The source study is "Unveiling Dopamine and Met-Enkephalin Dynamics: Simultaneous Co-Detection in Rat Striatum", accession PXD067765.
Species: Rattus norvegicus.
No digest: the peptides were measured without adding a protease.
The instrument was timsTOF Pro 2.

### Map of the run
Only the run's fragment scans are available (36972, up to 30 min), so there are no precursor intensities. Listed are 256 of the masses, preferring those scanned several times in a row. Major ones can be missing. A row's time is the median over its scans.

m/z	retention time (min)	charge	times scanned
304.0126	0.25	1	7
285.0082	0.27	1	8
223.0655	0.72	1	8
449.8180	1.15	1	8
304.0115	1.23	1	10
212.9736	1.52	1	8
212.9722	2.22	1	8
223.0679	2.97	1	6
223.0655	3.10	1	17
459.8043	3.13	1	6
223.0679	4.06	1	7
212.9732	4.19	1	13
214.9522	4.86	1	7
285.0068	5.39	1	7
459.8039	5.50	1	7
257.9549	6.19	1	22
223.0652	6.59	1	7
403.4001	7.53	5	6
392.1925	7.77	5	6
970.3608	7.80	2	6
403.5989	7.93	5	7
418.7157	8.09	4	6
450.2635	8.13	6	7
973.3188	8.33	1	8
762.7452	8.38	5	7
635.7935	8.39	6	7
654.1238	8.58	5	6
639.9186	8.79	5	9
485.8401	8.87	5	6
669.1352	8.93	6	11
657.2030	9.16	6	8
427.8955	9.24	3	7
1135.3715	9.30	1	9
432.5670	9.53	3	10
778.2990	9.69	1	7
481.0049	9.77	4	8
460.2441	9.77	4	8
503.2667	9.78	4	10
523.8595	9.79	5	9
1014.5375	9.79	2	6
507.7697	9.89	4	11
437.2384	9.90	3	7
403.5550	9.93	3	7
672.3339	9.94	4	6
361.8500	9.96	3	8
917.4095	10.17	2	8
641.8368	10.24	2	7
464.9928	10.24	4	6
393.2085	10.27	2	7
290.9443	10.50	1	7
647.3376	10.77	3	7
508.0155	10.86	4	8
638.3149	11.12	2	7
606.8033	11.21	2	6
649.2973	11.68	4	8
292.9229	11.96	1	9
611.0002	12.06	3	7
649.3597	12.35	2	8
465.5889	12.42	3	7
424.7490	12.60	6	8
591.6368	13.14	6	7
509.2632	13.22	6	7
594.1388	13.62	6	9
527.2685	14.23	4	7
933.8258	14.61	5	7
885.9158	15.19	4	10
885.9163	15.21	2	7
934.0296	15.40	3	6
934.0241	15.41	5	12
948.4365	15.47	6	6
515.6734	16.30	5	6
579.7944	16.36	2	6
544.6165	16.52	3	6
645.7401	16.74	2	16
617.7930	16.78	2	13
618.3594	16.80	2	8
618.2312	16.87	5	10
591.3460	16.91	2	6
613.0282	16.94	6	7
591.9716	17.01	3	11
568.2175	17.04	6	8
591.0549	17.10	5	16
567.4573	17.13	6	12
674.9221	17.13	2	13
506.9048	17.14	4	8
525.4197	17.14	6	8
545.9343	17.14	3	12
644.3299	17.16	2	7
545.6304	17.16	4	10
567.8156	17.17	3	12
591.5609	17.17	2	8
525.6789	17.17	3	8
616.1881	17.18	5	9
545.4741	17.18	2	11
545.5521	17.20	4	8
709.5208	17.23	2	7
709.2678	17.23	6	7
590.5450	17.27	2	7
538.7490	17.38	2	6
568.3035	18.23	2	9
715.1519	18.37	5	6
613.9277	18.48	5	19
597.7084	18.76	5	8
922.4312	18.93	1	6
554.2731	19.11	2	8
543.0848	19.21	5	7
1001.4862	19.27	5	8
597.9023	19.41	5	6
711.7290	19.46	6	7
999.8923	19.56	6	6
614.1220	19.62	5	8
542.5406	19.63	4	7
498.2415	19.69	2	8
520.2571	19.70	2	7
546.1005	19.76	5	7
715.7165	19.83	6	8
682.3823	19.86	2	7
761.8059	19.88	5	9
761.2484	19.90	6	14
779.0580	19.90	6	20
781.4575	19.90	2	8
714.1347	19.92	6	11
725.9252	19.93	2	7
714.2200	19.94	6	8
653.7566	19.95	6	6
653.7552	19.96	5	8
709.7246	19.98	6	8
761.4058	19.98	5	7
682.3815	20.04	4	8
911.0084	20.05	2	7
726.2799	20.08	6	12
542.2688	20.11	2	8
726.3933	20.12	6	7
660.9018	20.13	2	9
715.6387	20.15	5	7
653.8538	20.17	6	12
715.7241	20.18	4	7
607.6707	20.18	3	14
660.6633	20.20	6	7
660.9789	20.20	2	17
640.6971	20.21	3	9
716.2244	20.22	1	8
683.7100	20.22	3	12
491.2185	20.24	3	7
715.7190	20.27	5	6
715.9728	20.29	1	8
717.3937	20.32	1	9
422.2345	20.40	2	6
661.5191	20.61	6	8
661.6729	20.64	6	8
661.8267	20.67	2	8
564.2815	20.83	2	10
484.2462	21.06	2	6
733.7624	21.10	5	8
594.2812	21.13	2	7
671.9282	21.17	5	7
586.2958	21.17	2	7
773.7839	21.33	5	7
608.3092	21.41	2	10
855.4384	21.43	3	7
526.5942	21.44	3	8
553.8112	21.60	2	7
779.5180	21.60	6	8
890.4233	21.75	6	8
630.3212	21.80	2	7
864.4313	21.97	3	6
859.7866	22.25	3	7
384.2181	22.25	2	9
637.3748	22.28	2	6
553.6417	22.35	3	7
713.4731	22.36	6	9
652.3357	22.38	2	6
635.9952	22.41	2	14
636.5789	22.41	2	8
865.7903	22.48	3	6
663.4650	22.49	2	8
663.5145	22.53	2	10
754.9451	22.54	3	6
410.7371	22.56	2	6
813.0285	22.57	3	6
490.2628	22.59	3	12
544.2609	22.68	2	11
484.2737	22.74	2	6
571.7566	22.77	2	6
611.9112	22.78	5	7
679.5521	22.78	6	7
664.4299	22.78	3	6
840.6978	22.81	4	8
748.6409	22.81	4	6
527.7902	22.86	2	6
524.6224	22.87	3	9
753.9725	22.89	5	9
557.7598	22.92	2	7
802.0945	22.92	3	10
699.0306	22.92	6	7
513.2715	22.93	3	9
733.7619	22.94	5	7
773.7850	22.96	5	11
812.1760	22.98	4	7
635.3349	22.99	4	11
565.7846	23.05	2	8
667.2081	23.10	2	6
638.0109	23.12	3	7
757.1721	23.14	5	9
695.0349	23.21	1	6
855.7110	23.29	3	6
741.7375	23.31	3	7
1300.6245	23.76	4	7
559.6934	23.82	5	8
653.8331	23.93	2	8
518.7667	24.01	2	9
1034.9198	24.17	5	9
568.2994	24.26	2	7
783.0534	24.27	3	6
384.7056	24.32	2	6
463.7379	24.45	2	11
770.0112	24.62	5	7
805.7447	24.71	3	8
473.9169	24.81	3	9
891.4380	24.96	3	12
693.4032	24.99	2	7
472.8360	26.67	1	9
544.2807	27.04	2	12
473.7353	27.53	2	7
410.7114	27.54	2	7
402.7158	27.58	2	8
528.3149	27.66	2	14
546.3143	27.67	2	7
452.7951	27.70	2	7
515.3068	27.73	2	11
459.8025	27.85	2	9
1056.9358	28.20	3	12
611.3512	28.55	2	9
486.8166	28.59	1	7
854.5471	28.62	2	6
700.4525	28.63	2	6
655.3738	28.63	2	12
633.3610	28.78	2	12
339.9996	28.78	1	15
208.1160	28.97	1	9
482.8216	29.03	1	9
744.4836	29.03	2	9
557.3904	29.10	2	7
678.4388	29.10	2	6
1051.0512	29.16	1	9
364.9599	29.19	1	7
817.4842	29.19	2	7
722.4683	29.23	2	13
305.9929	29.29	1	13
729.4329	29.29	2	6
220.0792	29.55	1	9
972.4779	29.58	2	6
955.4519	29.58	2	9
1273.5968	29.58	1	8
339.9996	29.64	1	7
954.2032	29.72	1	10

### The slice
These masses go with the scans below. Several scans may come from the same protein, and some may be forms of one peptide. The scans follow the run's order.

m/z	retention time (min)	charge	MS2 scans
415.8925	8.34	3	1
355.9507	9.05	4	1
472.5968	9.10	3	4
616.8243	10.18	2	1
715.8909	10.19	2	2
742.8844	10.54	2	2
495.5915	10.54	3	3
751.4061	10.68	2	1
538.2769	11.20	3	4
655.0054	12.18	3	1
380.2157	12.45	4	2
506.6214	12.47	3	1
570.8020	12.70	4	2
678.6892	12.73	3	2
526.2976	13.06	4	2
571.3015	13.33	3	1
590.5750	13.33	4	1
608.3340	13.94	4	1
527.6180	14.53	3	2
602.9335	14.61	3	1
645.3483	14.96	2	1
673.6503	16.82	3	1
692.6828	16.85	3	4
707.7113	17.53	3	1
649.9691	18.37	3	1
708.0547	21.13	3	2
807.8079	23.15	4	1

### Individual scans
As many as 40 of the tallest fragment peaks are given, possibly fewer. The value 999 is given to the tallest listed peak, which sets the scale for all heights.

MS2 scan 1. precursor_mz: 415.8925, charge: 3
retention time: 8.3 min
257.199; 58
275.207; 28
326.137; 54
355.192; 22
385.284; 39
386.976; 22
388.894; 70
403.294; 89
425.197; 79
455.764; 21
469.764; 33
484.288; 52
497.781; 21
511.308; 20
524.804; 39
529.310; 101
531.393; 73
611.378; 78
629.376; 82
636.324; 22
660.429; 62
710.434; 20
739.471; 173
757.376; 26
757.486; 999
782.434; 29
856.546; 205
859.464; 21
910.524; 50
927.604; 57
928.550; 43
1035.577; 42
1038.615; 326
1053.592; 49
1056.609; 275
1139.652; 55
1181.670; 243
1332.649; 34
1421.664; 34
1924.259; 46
Putative peptide: (ac)-M(ox)EAVPEKKKK
Estimated confidence: 99%
Protein: Large ribosomal subunit protein uL30 (Rpl7, P05426)
Assignments: y2 (275.207), y3 (403.294), y4 (531.393), y5 (660.429), y6 (757.486), y7 (856.546), y8 (927.604), y9 (1056.609), y3-H2O (385.284), y6-H2O (739.471), y8-NH3 (910.524), y9-H2O (1038.615), b4-CH4SO (425.197), b9-CH4SO (1035.577), PEK internal (355.192), PEKKK internal (611.378)

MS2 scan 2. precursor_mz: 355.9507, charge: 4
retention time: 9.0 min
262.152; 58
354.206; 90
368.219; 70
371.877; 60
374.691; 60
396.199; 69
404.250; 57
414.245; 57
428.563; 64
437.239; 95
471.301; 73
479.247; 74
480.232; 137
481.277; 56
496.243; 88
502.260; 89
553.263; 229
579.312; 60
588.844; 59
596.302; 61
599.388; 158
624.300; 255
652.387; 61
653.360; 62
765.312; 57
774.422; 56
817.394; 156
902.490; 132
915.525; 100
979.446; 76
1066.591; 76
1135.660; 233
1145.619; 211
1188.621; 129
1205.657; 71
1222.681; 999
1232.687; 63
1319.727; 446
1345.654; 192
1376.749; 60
Putative peptide: TPSVRKKAGSFSR
Estimated confidence: 99%
Protein: C2CD2-like (C2cd2l, F7EUW3)
Assignments: y4 (496.243), y5 (553.263), y6 (624.300), y10 (1135.660), y11 (1222.681), y12 (1319.727), y11-NH3 (1205.657), SVRK internal (471.301)

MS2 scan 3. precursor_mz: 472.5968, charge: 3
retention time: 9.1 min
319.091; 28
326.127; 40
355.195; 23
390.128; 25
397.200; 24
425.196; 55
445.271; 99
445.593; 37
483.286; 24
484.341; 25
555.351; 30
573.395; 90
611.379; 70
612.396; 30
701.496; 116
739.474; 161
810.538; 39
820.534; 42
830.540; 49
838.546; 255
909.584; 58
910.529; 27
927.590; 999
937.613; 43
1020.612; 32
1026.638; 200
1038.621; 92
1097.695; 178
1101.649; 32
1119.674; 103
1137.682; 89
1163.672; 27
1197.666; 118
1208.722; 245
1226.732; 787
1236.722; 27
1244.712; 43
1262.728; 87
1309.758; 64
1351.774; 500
Relative to scan 1, the neutral mass is about 170.11 Da heavier. Shifted by that mass: scan 1's y3 to 573.395 (y5 here), y4 to 701.496 (y6 here), y5 to 830.540 (y7 here), y6 to 927.590 (y8 here), y7 to 1026.638 (y9 here).
Putative peptide: (ac)-M(ox)EAVPEKKKKVA
Estimated confidence: 99%
Protein: Large ribosomal subunit protein uL30 (Rpl7, P05426)
Assignments: y5 (573.395), y6 (701.496), y7 (830.540), y8 (927.590), y9 (1026.638), y10 (1097.695), y11 (1226.732), b2 (319.091), b3 (390.128), y8-H2O (909.584), y11-H2O (1208.722), b3-CH4SO (326.127), b4-CH4SO (425.196), b10-CH4SO (1163.672), b11-CH4SO (1262.728), PEK internal (355.195), EAVP internal (397.200), PEKK internal (483.286), PEKKK internal (611.379), PEKKKK internal (739.474)

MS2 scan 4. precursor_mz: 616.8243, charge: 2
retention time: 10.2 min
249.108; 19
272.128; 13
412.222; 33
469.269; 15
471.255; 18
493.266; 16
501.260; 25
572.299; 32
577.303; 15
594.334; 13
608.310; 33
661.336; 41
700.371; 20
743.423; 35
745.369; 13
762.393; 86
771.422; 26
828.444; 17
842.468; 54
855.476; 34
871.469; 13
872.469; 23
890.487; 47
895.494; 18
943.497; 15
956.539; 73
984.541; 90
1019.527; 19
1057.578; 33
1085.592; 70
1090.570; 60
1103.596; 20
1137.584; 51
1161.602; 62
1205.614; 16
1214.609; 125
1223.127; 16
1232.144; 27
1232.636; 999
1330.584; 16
Putative peptide: AAAEKTKQGVTE
Estimated confidence: 99%
Protein: Beta-synuclein (Sncb, Q63754)
Assignments: y2 (249.108), y6 (661.336), y7 (762.393), y8 (890.487), y9 (1019.527), y10 (1090.570), y11 (1161.602), b5 (471.255), b6 (572.299), b8 (828.444), b10 (984.541), b11 (1085.592), y7-NH3 (745.369), y8-H2O (872.469), y9-H2O²⁺ (501.260), a10 (956.539), a11 (1057.578), p-NH3²⁺ (608.310), p (1232.636)

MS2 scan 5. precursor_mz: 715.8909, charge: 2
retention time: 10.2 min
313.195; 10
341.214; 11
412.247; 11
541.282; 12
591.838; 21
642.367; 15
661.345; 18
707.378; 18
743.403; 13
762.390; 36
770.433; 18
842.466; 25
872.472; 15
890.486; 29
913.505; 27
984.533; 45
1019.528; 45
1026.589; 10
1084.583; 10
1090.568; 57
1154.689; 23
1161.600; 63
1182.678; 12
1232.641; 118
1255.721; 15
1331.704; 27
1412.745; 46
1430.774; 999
Against scan 4, this peptide measures about 198.13 Da heavier. Shared peaks include scan 4's y6, y7, y8, y9, y10 and y11. Shifted by that mass: that scan's b6 to 770.433 (b8 here), b8 to 1026.589 (b10 here), b10 to 1182.678 (b12 here).
Putative peptide: VVAAAEKTKQGVTE
Estimated confidence: 99%
Protein: Beta-synuclein (Sncb, Q63754)
Assignments: y6 (661.345), y7 (762.390), y8 (890.486), y9 (1019.528), y10 (1090.568), y11 (1161.600), y12 (1232.641), y13 (1331.704), b4 (341.214), b5 (412.247), b6 (541.282), b8 (770.433), b10 (1026.589), b12 (1182.678), b12²⁺ (591.838), b13²⁺ (642.367), y8-H2O (872.472), a12 (1154.689), p-NH3²⁺ (707.378), p (1430.774)

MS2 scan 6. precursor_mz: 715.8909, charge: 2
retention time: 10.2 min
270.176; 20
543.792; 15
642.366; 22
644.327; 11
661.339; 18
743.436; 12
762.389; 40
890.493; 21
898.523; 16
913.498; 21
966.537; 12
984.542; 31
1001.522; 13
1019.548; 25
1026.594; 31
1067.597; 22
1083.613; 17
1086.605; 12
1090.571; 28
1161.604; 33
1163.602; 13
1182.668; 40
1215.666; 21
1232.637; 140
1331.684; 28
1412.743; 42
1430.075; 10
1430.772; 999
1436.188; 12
Same precursor as scan 5 and at about the same time. Shared peaks include that scan's y6, y7, y8, y9, y10, y11, y12 and y13.
Putative peptide: VVAAAEKTKQGVTE
Estimated confidence: 99%
Protein: Beta-synuclein (Sncb, Q63754)
Assignments: y6 (661.339), y7 (762.389), y8 (890.493), y9 (1019.548), y10 (1090.571), y11 (1161.604), y12 (1232.637), y13 (1331.684), b3 (270.176), b9 (898.523), b10 (1026.594), b11 (1083.613), b12 (1182.668), b13²⁺ (642.366), y6-NH3 (644.327), y9-H2O (1001.522), p (1430.772)

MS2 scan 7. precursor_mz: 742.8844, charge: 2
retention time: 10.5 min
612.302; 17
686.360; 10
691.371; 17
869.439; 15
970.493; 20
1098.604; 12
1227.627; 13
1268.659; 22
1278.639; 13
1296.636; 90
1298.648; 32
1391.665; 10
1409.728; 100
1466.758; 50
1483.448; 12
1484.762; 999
Putative peptide: SVAEKTKEQASHLG
Estimated confidence: 99%
Protein: Beta-synuclein (Sncb, Q63754)
Assignments: y6 (612.302), y8 (869.439), y9 (970.493), y10 (1098.604), y11 (1227.627), y12 (1298.648), b12 (1296.636), b13 (1409.728), b12-H2O (1278.639), a12 (1268.659), p (1484.762)

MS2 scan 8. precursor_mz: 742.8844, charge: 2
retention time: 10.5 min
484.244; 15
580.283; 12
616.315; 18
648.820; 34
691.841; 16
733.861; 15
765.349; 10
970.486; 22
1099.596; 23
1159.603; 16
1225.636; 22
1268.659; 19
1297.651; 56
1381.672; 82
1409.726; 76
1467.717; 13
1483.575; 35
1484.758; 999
Putative peptide: SVAEKTKEQASHLG
Estimated confidence: 90%
Protein: Beta-synuclein (Sncb, Q63754)
Assignments: y5 (484.244), y9 (970.486), b6 (616.315), b11 (1159.603), b11²⁺ (580.283), b12²⁺ (648.820), b13 (1409.726), p-H2O²⁺ (733.861), p (1484.758)

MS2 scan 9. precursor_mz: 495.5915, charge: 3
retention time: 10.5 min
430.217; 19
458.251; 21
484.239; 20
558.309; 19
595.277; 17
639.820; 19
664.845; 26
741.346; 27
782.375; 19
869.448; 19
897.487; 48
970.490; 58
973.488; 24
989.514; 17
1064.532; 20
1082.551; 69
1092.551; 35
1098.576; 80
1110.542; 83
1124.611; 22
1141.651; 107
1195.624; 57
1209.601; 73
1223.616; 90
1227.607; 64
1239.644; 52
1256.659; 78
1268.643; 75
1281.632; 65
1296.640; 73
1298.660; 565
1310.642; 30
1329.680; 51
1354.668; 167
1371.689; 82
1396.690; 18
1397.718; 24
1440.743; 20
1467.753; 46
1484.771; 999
The same neutral mass as scan 7, in a different charge state and at about the same time. Recurring here: scan 7's b12, y8, y9, y11 and y12.
Putative peptide: SVAEKTKEQASHLG
Estimated confidence: 99%
Protein: Beta-synuclein (Sncb, Q63754)
Assignments: y5 (484.239), y7 (741.346), y8 (869.448), y9 (970.490), y10 (1098.576), y11 (1227.607), y12 (1298.660), y13 (1397.718), b12 (1296.640), y6-NH3 (595.277), y11-H2O (1209.601), y12-NH3 (1281.632), b12-H2O²⁺ (639.820), a12 (1268.643), p (1484.771)

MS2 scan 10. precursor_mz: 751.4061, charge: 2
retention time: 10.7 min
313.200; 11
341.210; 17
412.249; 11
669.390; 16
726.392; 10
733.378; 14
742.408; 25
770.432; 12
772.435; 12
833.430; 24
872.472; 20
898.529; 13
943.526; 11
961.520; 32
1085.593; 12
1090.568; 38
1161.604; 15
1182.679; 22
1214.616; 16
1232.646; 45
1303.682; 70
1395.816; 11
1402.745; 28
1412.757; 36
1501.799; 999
Against scan 5, this peptide measures about 71.03 Da heavier. Shared peaks include that scan's b4, b5, b8 and b12. Shifted by that mass: scan 5's y7 to 833.430 (y8 here), y8 to 961.520 (y9 here), y9 to 1090.568 (y10 here), y10 to 1161.604 (y11 here), y11 to 1232.646 (y12 here).
Putative peptide: VVAAAEKTKQGVTEA
Estimated confidence: 99%
Protein: Beta-synuclein (Sncb, Q63754)
Assignments: y8 (833.430), y9 (961.520), y10 (1090.568), y11 (1161.604), y12 (1232.646), y13 (1303.682), y14 (1402.745), b4 (341.210), b5 (412.249), b7 (669.390), b8 (770.432), b9 (898.529), b12 (1182.679), b14 (1412.757), y9-H2O (943.526), y12-H2O (1214.616), p-H2O²⁺ (742.408), p (1501.799)

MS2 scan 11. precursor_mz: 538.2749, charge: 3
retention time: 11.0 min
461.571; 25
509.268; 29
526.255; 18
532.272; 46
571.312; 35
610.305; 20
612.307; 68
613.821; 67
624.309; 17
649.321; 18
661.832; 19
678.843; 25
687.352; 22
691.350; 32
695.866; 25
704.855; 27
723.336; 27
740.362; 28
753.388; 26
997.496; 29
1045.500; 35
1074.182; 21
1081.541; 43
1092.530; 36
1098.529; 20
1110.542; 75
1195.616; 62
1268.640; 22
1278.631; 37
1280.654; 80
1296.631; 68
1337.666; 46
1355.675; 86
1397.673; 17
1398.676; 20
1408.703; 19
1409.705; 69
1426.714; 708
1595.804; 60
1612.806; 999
Compared with scan 7, this peptide measures about 128.05 Da heavier. The peaks in common include that scan's b12 and b13. Moved by the same mass: that scan's y6 to 740.362 (y8 here), y8 to 997.496 (y10 here), y9 to 1098.529 (y11 here), y11 to 1355.675 (y13 here), y12 to 1426.714 (y14 here).
Putative peptide: SVAEKTKEQASHLGGA
Estimated confidence: 99%
Protein: Beta-synuclein (Sncb, Q63754)
Assignments: y7 (612.307), y8 (740.362), y10 (997.496), y11 (1098.529), y12²⁺ (613.821), y13 (1355.675), y14 (1426.714), y15³⁺ (509.268), b12 (1296.631), b13 (1409.705), y8-NH3 (723.336), y13-H2O (1337.666), y14-H2O (1408.703), y14-H2O²⁺ (704.855), b12-H2O (1278.631), b15-H2O²⁺ (753.388), a12 (1268.640), p-H2O³⁺ (532.272), p (1612.806)

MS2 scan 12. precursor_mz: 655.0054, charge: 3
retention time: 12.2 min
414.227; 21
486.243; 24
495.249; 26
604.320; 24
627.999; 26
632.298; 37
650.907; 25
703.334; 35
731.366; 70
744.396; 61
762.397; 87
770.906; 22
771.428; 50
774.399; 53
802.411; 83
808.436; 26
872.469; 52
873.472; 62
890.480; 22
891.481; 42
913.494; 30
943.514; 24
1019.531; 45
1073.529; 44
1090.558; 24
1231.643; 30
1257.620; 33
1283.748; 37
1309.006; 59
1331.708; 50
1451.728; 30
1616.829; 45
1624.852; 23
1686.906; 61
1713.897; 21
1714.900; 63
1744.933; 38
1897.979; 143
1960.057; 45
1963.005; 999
Compared with scan 5, this peptide measures about 532.23 Da heavier. Shared peaks include scan 5's y7, y8, y9, y10 and y13. Shifted by that mass: that scan's b6 to 1073.529 (b11 here), b12 to 1714.900 (b17 here).
Putative peptide: M(ox)AKEGVVAAAEKTKQGVTE
Estimated confidence: 99%
Protein: Beta-synuclein (Sncb, Q63754)
Assignments: y7 (762.397), y8 (890.480), y9 (1019.531), y10 (1090.558), y13 (1331.708), y15²⁺ (744.396), y16 (1616.829), y17 (1744.933), b6 (632.298), b7 (731.366), b8 (802.411), b9 (873.472), b11 (1073.529), b16²⁺ (808.436), b17 (1714.900), y8-H2O (872.469), b15-H2O²⁺ (770.906), a17 (1686.906), p (1963.005), KEGV internal (414.227)

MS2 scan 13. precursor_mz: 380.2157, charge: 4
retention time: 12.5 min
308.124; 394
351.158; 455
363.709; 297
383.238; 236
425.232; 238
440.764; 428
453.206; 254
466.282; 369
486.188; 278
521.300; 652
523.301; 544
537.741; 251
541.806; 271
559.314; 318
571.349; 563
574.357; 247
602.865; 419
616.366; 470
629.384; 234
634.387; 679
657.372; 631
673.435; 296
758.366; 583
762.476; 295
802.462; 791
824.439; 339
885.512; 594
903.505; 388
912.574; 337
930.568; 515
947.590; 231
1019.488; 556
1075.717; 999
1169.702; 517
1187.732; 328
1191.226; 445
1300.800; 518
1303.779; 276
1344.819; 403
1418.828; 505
Putative peptide: (ac)-GDVEKGKKIFVQK
Estimated confidence: 90%
Protein: Cytochrome c, somatic (Cycs, P62898)
Assignments: y4 (521.300), y5 (634.387), y6 (762.476), y8 (947.590), y10²⁺ (602.865), y11 (1303.779), y12 (1418.828), y8-NH3 (930.568)

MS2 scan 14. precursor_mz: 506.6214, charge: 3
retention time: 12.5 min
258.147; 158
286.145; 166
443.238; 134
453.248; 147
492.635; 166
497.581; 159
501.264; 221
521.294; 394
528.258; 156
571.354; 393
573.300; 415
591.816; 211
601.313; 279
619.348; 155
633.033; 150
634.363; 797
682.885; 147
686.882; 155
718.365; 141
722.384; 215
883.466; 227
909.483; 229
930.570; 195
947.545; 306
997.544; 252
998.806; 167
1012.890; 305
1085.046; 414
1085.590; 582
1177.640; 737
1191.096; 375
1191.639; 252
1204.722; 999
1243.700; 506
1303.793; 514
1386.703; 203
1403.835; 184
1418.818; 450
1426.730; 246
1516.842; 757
The same neutral mass as scan 13, in a different charge state and at about the same time. Shared peaks include that scan's y4, y11 and y12.
Putative peptide: (ac)-GDVEKGKKIFVQK
Estimated confidence: 95%
Protein: Cytochrome c, somatic (Cycs, P62898)
Assignments: y4 (521.294), y5 (634.363), y10 (1204.722), y11 (1303.793), y12 (1418.818), b5²⁺ (286.145), b9 (997.544), b11 (1243.700), y2-NH3 (258.147), y8-NH3 (930.570)

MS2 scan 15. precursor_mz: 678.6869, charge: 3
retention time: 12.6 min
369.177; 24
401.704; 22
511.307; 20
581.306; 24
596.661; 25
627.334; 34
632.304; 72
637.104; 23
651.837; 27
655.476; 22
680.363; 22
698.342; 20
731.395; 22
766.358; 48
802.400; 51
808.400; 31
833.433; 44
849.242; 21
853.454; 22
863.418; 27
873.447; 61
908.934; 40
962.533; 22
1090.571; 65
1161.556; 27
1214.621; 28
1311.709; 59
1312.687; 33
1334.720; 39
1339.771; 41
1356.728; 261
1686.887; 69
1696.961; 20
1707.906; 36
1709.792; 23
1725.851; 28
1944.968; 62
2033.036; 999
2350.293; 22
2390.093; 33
Compared with scan 12, the neutral mass is about 71.04 Da heavier. Shared peaks include that scan's b6 and b8. Moved by the same mass: that scan's y7 to 833.433 (y8 here), y9 to 1090.571 (y10 here).
Putative peptide: M(ox)AKEGVVAAAEKTKQGVTEA
Estimated confidence: 90%
Protein: Beta-synuclein (Sncb, Q63754)
Assignments: y8 (833.433), y10 (1090.571), y11²⁺ (581.306), b6 (632.304), b8 (802.400), b8²⁺ (401.704), b9 (873.447), b13²⁺ (651.837), b19 (1944.968), y12-H2O (1214.621)

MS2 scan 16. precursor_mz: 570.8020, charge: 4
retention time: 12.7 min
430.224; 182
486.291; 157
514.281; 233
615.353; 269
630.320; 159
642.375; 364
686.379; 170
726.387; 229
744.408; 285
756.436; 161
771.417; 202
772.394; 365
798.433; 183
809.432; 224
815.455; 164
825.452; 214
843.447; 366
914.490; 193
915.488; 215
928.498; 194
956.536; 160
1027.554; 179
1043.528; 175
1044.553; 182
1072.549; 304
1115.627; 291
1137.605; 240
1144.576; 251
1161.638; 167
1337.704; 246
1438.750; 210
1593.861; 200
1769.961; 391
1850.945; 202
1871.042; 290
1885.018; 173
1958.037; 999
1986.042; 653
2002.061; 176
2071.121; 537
Putative peptide: AEKTKQGVTEAAEKTKEGVLY
Estimated confidence: 90%
Protein: Beta-synuclein (Sncb, Q63754)
Assignments: y7 (809.432), y10 (1137.605), y12 (1337.704), y13 (1438.750), y17 (1850.945), b4 (430.224), b6 (686.379), b10 (1072.549), b17²⁺ (915.488), b19 (1986.042), b7-NH3 (726.387), b8-NH3 (825.452), a10 (1044.553), a19 (1958.037)

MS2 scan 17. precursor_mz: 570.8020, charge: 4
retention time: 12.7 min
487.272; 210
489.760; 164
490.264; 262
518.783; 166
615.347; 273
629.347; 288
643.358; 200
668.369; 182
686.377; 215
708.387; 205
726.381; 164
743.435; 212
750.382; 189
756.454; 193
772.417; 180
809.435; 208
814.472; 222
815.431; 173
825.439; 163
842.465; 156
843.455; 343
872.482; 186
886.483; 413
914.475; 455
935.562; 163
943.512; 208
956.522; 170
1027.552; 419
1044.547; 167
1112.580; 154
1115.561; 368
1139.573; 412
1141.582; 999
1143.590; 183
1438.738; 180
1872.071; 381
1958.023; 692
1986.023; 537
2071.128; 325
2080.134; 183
Same precursor as scan 16 and at about the same time. Shared peaks include scan 16's b6, b19, y7 and y13.
Putative peptide: AEKTKQGVTEAAEKTKEGVLY
Estimated confidence: 90%
Protein: Beta-synuclein (Sncb, Q63754)
Assignments: y6 (708.387), y7 (809.435), y13 (1438.738), b6 (686.377), b8 (842.465), b9 (943.512), b11 (1143.590), b19 (1986.023), b6-H2O (668.369), b8-NH3 (825.439), a8 (814.472), a19 (1958.023)

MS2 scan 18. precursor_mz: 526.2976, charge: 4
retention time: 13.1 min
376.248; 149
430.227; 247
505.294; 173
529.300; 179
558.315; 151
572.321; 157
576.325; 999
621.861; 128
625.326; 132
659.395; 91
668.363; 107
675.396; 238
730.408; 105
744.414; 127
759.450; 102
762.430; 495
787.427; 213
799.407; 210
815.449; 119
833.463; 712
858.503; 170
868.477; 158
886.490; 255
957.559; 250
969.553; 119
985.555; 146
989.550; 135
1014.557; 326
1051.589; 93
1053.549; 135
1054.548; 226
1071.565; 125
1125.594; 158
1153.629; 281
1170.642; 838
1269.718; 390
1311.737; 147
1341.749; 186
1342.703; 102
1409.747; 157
Putative peptide: VGSKTKEGVVQGVASVAEKTK
Estimated confidence: 99%
Protein: Beta-synuclein (Sncb, Q63754)
Assignments: y3 (376.248), y4 (505.294), y5 (576.325), y6 (675.396), y7 (762.430), y8 (833.463), y10 (989.550), y16²⁺ (815.449), y20³⁺ (668.363), b7 (730.408), b8 (787.427), b9 (886.490), b10 (985.555), b12 (1170.642), b13 (1269.718), y5-H2O (558.315), y7-H2O (744.414), b9-H2O (868.477), b12-NH3 (1153.629), b15-H2O (1409.747), b20-H2O²⁺ (969.553), a9 (858.503), a10 (957.559), p²⁺ (1051.589), AEKT internal (430.227)

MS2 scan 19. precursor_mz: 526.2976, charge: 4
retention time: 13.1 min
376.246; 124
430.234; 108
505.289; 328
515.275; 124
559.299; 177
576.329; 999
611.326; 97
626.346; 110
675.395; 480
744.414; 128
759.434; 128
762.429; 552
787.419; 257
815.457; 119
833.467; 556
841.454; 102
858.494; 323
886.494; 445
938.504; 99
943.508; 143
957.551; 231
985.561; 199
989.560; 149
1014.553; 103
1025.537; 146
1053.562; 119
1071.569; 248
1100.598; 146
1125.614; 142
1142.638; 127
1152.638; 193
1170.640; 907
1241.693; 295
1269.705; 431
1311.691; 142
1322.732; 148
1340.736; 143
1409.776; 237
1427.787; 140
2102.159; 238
The same precursor as scan 18 and at about the same time. Recurring here: scan 18's y3, y4, y5, y6, y7, y8, y10 and y16²⁺.
Putative peptide: VGSKTKEGVVQGVASVAEKTK
Estimated confidence: 99%
Protein: Beta-synuclein (Sncb, Q63754)
Assignments: y3 (376.246), y4 (505.289), y5 (576.329), y6 (675.395), y7 (762.429), y8 (833.467), y10 (989.560), y11²⁺ (559.299), y16²⁺ (815.457), b8 (787.419), b9 (886.494), b10 (985.561), b12 (1170.640), b13 (1269.705), b14 (1340.736), b15 (1427.787), y7-H2O (744.414), y11-NH3 (1100.598), b12-H2O (1152.638), b13-H2O²⁺ (626.346), b14-H2O (1322.732), b15-H2O (1409.776), a8 (759.434), a9 (858.494), a10 (957.551), a12 (1142.638), p (2102.159)

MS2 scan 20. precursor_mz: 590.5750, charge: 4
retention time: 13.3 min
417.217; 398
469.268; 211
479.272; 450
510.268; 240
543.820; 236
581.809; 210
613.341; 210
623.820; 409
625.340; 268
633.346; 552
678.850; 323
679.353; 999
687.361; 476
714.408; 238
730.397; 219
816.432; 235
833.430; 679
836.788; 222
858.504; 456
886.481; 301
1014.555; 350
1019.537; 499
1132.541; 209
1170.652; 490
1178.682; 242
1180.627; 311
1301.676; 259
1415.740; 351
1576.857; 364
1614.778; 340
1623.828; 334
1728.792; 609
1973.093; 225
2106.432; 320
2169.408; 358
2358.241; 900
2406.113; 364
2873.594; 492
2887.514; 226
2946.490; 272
Relative to scan 18, the neutral mass is about 257.11 Da heavier. The peaks in common include that scan's b7, b9 and b12. Moved by the same mass: scan 18's y3 to 633.346 (y5 here), y5 to 833.430 (y7 here), y7 to 1019.537 (y9 here).
Putative peptide: VGSKTKEGVVQGVASVAEKTKEQ
Estimated confidence: 90%
Protein: Beta-synuclein (Sncb, Q63754)
Assignments: y5 (633.346), y7 (833.430), y7²⁺ (417.217), y9 (1019.537), y9²⁺ (510.268), y12²⁺ (623.820), b7 (730.397), b9 (886.481), b12 (1170.652), b15²⁺ (714.408), y7-NH3 (816.432), y13-H2O²⁺ (678.850), y13-NH3²⁺ (679.353), a9 (858.504)

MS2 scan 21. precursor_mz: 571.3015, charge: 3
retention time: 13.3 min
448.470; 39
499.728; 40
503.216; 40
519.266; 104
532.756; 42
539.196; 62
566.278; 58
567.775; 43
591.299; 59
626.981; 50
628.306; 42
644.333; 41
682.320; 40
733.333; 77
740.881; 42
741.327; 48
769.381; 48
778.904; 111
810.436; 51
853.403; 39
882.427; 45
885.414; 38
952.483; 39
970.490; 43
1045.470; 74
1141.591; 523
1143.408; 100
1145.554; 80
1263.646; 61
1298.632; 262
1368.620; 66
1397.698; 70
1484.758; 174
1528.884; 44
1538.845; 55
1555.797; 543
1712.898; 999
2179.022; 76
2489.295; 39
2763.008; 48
Relative to scan 9, the neutral mass is about 227.13 Da heavier. Shared peaks include scan 9's y9, y12 and y13.
Putative peptide: GVASVAEKTKEQASHLG
Estimated confidence: 90%
Protein: Beta-synuclein (Sncb, Q63754)
Assignments: y7 (741.327), y9 (970.490), y12 (1298.632), y13 (1397.698), y14 (1484.758), y15 (1555.797), y15³⁺ (519.266), y9-H2O (952.483), y15-H2O²⁺ (769.381), b16-NH3²⁺ (810.436)

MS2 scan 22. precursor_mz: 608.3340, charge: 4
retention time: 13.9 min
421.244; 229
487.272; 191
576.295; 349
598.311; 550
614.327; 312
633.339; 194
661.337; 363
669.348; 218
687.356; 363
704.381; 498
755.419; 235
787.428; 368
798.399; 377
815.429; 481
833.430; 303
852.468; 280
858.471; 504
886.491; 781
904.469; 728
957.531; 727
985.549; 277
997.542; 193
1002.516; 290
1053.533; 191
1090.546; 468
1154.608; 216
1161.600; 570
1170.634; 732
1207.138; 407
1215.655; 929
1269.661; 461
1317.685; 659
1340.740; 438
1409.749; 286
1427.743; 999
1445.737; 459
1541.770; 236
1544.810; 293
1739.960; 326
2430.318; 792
Relative to scan 20, this peptide measures about 71.04 Da heavier. The peaks in common include scan 20's b9 and b12. Shifted by that mass: scan 20's y5 to 704.381 (y6 here), y7 to 904.469 (y8 here).
Putative peptide: VGSKTKEGVVQGVASVAEKTKEQA
Estimated confidence: 99%
Protein: Beta-synuclein (Sncb, Q63754)
Assignments: y5 (576.295), y6 (704.381), y7 (833.430), y8 (904.469), y10 (1090.546), y11 (1161.600), y13 (1317.685), y14 (1445.737), y15 (1544.810), b8 (787.428), b9 (886.491), b10 (985.549), b12 (1170.634), b14 (1340.740), b15 (1427.743), y6-NH3 (687.356), y7-H2O (815.429), b15-H2O (1409.749), b16-NH3²⁺ (755.419), p²⁺ (1215.655), p (2430.318)

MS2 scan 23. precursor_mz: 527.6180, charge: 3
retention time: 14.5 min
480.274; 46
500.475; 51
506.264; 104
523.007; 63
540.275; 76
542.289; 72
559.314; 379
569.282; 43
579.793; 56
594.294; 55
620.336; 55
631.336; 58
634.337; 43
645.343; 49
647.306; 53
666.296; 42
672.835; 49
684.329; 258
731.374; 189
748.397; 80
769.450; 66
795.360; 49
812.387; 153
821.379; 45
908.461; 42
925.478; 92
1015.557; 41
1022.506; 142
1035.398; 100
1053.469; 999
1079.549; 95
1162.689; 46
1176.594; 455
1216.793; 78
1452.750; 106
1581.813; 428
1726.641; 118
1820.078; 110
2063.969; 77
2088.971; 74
Putative peptide: KYLPGPLQDM(ox)FKK
Estimated confidence: 99%
Protein: Complexin-2 (Cplx2, P84087) (or a close relative)
Assignments: y5 (684.329), y6 (812.387), y7 (925.478), y9 (1079.549), y9²⁺ (540.275), y10 (1176.594), y11²⁺ (645.343), y12 (1452.750), b5 (559.314), b7 (769.450), y5-CH4SO (620.336), y6-CH4SO (748.397), y6-NH3 (795.360), y9-CH4SO (1015.557), y10-H2O²⁺ (579.793), b5-NH3 (542.289)

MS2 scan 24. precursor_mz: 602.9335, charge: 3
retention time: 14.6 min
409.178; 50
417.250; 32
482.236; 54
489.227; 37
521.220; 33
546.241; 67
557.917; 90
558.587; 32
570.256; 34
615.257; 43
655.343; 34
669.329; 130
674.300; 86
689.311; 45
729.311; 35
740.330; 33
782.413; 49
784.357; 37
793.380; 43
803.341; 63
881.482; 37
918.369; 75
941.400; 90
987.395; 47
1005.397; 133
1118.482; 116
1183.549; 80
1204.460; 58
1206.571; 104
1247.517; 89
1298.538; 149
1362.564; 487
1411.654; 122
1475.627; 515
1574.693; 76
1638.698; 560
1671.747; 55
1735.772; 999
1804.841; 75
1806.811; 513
Putative peptide: APYIDELSDEQHRM(ox)S
Estimated confidence: 99%
Protein: Reticulon-1 (Rtn1, Q64548)
Assignments: y3 (409.178), y4 (546.241), y5 (674.300), y6 (803.341), y7 (918.369), y8 (1005.397), y9 (1118.482), y10 (1247.517), y11 (1362.564), y12 (1475.627), y13 (1638.698), b6 (689.311), y8-CH4SO (941.400), y8-H2O (987.395), y10-H2O²⁺ (615.257), y11-CH4SO (1298.538), y12-CH4SO (1411.654), y12-H2O²⁺ (729.311), y13-CH4SO (1574.693), y14-CH4SO (1671.747), PYID internal (489.227), YIDE internal (521.220)

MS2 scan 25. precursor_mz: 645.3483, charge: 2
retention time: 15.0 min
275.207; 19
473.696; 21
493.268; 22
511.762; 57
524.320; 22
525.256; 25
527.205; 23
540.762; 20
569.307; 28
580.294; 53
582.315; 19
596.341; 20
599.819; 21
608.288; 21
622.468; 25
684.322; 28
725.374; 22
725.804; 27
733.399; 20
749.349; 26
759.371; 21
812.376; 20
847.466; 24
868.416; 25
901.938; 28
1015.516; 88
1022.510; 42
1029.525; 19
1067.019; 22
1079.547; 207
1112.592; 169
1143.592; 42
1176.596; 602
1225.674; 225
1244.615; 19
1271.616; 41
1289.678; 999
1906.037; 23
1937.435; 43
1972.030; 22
Compared with scan 23, this peptide measures about 291.15 Da lighter. Recurring here: scan 23's y5, y6, y9 and y10.
Putative peptide: LPGPLQDM(ox)FKK
Estimated confidence: 99%
Protein: Complexin-2 (Cplx2, P84087) (or a close relative)
Assignments: y2 (275.207), y4 (569.307), y5 (684.322), y6 (812.376), y8 (1022.510), y8²⁺ (511.762), y9 (1079.547), y10 (1176.596), b8 (868.416), b9 (1015.516), b10 (1143.592), y10-CH4SO (1112.592), y10-NH3²⁺ (580.294), p (1289.678), PGPLQ internal (493.268)

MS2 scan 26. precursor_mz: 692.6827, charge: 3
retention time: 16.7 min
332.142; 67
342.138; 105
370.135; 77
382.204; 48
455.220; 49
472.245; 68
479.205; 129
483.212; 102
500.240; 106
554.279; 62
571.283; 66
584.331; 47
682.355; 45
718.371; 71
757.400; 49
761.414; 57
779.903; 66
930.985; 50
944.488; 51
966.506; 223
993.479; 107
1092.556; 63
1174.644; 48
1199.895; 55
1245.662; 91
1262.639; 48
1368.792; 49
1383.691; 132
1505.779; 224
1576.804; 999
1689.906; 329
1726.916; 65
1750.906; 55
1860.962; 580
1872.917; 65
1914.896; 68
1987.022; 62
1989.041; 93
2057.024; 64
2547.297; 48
Putative peptide: SGAGNIAAATGLVKKEEFPTD
Estimated confidence: 99%
Protein: Beta-synuclein (Sncb, Q63754)
Assignments: y3 (332.142), y4 (479.205), y8 (993.479), y9 (1092.556), y11 (1262.639), y12²⁺ (682.355), y14 (1505.779), y15 (1576.804), y16 (1689.906), y18 (1860.962), y18²⁺ (930.985), y19²⁺ (966.506), y20 (1989.041), b6 (500.240), b7 (571.283), y11-NH3 (1245.662), y15-H2O²⁺ (779.903), b5-NH3 (370.135), b6-NH3 (483.212), b18-H2O (1726.916), a6 (472.245)

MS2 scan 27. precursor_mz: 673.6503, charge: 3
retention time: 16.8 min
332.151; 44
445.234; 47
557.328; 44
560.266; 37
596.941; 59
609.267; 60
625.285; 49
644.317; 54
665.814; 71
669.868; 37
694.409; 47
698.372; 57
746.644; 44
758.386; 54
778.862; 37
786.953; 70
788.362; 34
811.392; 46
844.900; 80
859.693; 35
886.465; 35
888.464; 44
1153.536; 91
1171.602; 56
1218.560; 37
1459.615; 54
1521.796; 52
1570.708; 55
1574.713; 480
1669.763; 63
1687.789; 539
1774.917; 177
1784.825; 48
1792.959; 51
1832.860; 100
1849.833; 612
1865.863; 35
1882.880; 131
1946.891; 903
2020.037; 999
Relative to scan 24, the neutral mass is about 212.15 Da heavier. Shifted by that mass: scan 24's y4 to 758.386 (y6 here), y5 to 886.465 (y7 here), y11 to 1574.713 (y13 here), y12 to 1687.789 (y14 here).
Putative peptide: APYIDELSDEQHRM(ox)SLV
Estimated confidence: 90%
Protein: Reticulon-1 (Rtn1, Q64548)
Assignments: y6 (758.386), y7 (886.465), y10²⁺ (609.267), y11²⁺ (665.814), y12 (1459.615), y13 (1574.713), y14 (1687.789), b3 (332.151), b4 (445.234), b5 (560.266), y5-CH4SO (557.328), y10-CH4SO (1153.536), y13-H2O²⁺ (778.862), y14-H2O (1669.763), y15-H2O (1832.860)

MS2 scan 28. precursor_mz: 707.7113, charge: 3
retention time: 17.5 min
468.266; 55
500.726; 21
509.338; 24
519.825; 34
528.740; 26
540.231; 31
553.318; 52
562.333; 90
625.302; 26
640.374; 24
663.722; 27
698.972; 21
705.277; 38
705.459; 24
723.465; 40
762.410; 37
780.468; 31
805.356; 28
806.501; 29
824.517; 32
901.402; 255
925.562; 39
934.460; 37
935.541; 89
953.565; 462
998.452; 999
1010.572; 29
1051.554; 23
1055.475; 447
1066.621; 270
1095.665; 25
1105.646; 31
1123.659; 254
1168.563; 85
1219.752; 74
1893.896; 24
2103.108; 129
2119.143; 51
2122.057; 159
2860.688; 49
Putative peptide: APVKITLTEIGPPVM(ox)TATHE
Estimated confidence: 90%
Protein: Reticulon-1 (Rtn1, Q64548)
Assignments: y6 (705.277), y8 (901.402), y9 (998.452), y10 (1055.475), y11 (1168.563), b5 (509.338), b7 (723.465), b8 (824.517), b9 (953.565), b10 (1066.621), b11 (1123.659), b11²⁺ (562.333), y5-H2O (540.231), y9-CH4SO (934.460), b7-H2O (705.459), b8-H2O (806.501), b9-H2O (935.541), b11-H2O (1105.646), b11-H2O²⁺ (553.318), a9 (925.562), a11 (1095.665)

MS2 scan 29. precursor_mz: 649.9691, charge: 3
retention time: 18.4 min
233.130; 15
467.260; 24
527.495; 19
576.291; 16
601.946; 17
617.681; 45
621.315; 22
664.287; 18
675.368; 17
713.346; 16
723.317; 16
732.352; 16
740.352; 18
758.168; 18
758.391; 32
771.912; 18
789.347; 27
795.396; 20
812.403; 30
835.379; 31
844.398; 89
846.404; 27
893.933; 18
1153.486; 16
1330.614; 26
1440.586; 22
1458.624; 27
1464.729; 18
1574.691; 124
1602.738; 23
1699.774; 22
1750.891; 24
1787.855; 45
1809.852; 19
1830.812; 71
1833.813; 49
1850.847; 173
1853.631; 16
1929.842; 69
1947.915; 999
Putative peptide: PYIDELSDEQHRM(ox)SLV
Estimated confidence: 90%
Protein: Reticulon-1 (Rtn1, Q64548)
Assignments: y6 (758.391), y11 (1330.614), y13 (1574.691), y14²⁺ (844.398), y15 (1850.847), b11²⁺ (664.287), b15 (1830.812), y14-CH4SO²⁺ (812.403), y14-H2O²⁺ (835.379), y15-NH3 (1833.813), b6-H2O (713.346), a2 (233.130), p (1947.915)

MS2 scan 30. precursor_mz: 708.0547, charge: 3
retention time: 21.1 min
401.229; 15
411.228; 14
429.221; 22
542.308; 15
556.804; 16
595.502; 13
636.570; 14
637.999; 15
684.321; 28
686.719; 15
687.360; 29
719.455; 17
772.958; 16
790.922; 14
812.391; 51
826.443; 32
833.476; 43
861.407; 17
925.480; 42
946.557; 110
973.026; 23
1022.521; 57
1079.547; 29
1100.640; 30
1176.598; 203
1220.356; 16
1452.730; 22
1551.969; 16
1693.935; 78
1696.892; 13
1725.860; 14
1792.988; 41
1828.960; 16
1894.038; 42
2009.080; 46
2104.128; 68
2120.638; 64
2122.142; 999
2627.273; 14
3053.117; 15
Putative peptide: LDTVIKYLPGPLQDM(ox)FKK
Estimated confidence: 50%
Other possibilities: LDTVLKYLPGPLQDM(ox)FKK (50%)
I/L variants: identical fragment masses.
Protein: Complexin-2 (Cplx2, P84087) (or a close relative)
Assignments (best match): y5 (684.321), y6 (812.391), y7 (925.480), y8 (1022.521), y9 (1079.547), y10 (1176.598), y12 (1452.730), y13²⁺ (790.922), y14 (1693.935), y15 (1792.988), y16 (1894.038), y17 (2009.080), b4 (429.221), b5 (542.308), b7 (833.476), b8 (946.557), b10 (1100.640), b4-H2O (411.228), p-CH4SO³⁺ (686.719), p (2122.142)

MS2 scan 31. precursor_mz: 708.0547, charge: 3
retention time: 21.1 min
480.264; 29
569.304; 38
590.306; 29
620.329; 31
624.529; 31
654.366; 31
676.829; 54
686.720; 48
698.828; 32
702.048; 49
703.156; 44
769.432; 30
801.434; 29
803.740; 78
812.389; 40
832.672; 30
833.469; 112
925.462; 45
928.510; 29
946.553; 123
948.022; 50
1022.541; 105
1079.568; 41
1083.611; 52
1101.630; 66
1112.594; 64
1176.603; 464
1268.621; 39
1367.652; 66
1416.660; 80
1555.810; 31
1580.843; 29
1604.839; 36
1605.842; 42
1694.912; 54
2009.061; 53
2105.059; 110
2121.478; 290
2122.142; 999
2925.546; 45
Putative peptide: LDTVIKYLPGPLQDM(ox)FKK
Estimated confidence: 50%
Other possibilities: LDTVLKYLPGPLQDM(ox)FKK (50%)
I/L variants: identical fragment masses.
Protein: Complexin-2 (Cplx2, P84087) (or a close relative)
Assignments (best match): y4 (569.304), y6 (812.389), y7 (925.462), y8 (1022.541), y9 (1079.568), y10 (1176.603), y13 (1580.843), y17 (2009.061), b7 (833.469), b8 (946.553), y5-CH4SO (620.329), y10-CH4SO (1112.594), b10-NH3 (1083.611), p-CH4SO³⁺ (686.720), p-H2O³⁺ (702.048), p (2122.142)

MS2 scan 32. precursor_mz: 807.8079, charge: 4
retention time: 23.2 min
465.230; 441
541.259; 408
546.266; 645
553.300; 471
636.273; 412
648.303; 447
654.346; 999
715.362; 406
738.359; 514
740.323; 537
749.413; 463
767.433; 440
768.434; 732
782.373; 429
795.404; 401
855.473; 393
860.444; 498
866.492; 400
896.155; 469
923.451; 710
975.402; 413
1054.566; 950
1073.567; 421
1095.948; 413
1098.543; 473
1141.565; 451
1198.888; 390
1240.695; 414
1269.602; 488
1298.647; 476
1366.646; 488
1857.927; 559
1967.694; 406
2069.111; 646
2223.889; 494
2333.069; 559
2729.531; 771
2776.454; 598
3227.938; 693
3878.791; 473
Putative peptide: no confident match

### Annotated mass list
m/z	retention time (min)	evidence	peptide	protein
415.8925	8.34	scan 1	(ac)-M(ox)EAVPEKKKK	Rpl7
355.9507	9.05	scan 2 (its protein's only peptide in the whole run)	TPSVRKKAGSFSR	C2cd2l (rests on one peptide)
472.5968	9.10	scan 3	(ac)-M(ox)EAVPEKKKKVA	Rpl7
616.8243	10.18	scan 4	AAAEKTKQGVTE	Sncb
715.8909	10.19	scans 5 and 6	VVAAAEKTKQGVTE	Sncb
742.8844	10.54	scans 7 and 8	SVAEKTKEQASHLG	Sncb
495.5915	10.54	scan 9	SVAEKTKEQASHLG	Sncb
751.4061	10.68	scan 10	VVAAAEKTKQGVTEA	Sncb
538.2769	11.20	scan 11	SVAEKTKEQASHLGGA	Sncb
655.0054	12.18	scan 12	M(ox)AKEGVVAAAEKTKQGVTE	Sncb
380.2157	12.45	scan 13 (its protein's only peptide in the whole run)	(ac)-GDVEKGKKIFVQK	Cycs (rests on one peptide)
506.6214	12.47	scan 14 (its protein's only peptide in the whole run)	(ac)-GDVEKGKKIFVQK	Cycs (rests on one peptide)
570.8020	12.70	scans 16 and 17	AEKTKQGVTEAAEKTKEGVLY	Sncb
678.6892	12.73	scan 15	M(ox)AKEGVVAAAEKTKQGVTEA	Sncb
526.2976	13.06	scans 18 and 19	VGSKTKEGVVQGVASVAEKTK	Sncb
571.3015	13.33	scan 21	GVASVAEKTKEQASHLG	Sncb
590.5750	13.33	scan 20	VGSKTKEGVVQGVASVAEKTKEQ	Sncb
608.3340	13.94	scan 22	VGSKTKEGVVQGVASVAEKTKEQA	Sncb
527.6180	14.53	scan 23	KYLPGPLQDM(ox)FKK	Cplx2 (or a close relative)
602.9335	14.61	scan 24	APYIDELSDEQHRM(ox)S	Rtn1
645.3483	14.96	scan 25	LPGPLQDM(ox)FKK	Cplx2 (or a close relative)
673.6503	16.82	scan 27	APYIDELSDEQHRM(ox)SLV	Rtn1
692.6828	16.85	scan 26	SGAGNIAAATGLVKKEEFPTD	Sncb
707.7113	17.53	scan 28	APVKITLTEIGPPVM(ox)TATHE	Rtn1
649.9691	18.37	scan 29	PYIDELSDEQHRM(ox)SLV	Rtn1
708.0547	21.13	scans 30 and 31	LDTVIKYLPGPLQDM(ox)FKK (I or L uncertain)	Cplx2 (or a close relative)
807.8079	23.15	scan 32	no label	-

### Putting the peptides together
- Scans 1 and 3: 2 peptides of Large ribosomal subunit protein uL30 (Rpl7, P05426). These scans cover residues 1-12 of its 260 residues.
- Scans 4, 5, 6, 7, 8, 9, 10, 11, 12, 15, 16, 17, 18, 19, 20, 21, 22 and 26: 13 peptides of Beta-synuclein (Sncb, Q63754). These scans cover residues 10-69 and 72-92 of its 137 residues.
- Scans 23, 25, 30 and 31: 3 peptides of Complexin-2 (Cplx2, P84087). These scans cover residues 117-134 of its 134 residues. Each could also come from a close relative.
- Scans 24, 27, 28 and 29: 4 peptides of Reticulon-1 (Rtn1, Q64548). These scans cover residues 259-275 and 277-296 of its 777 residues.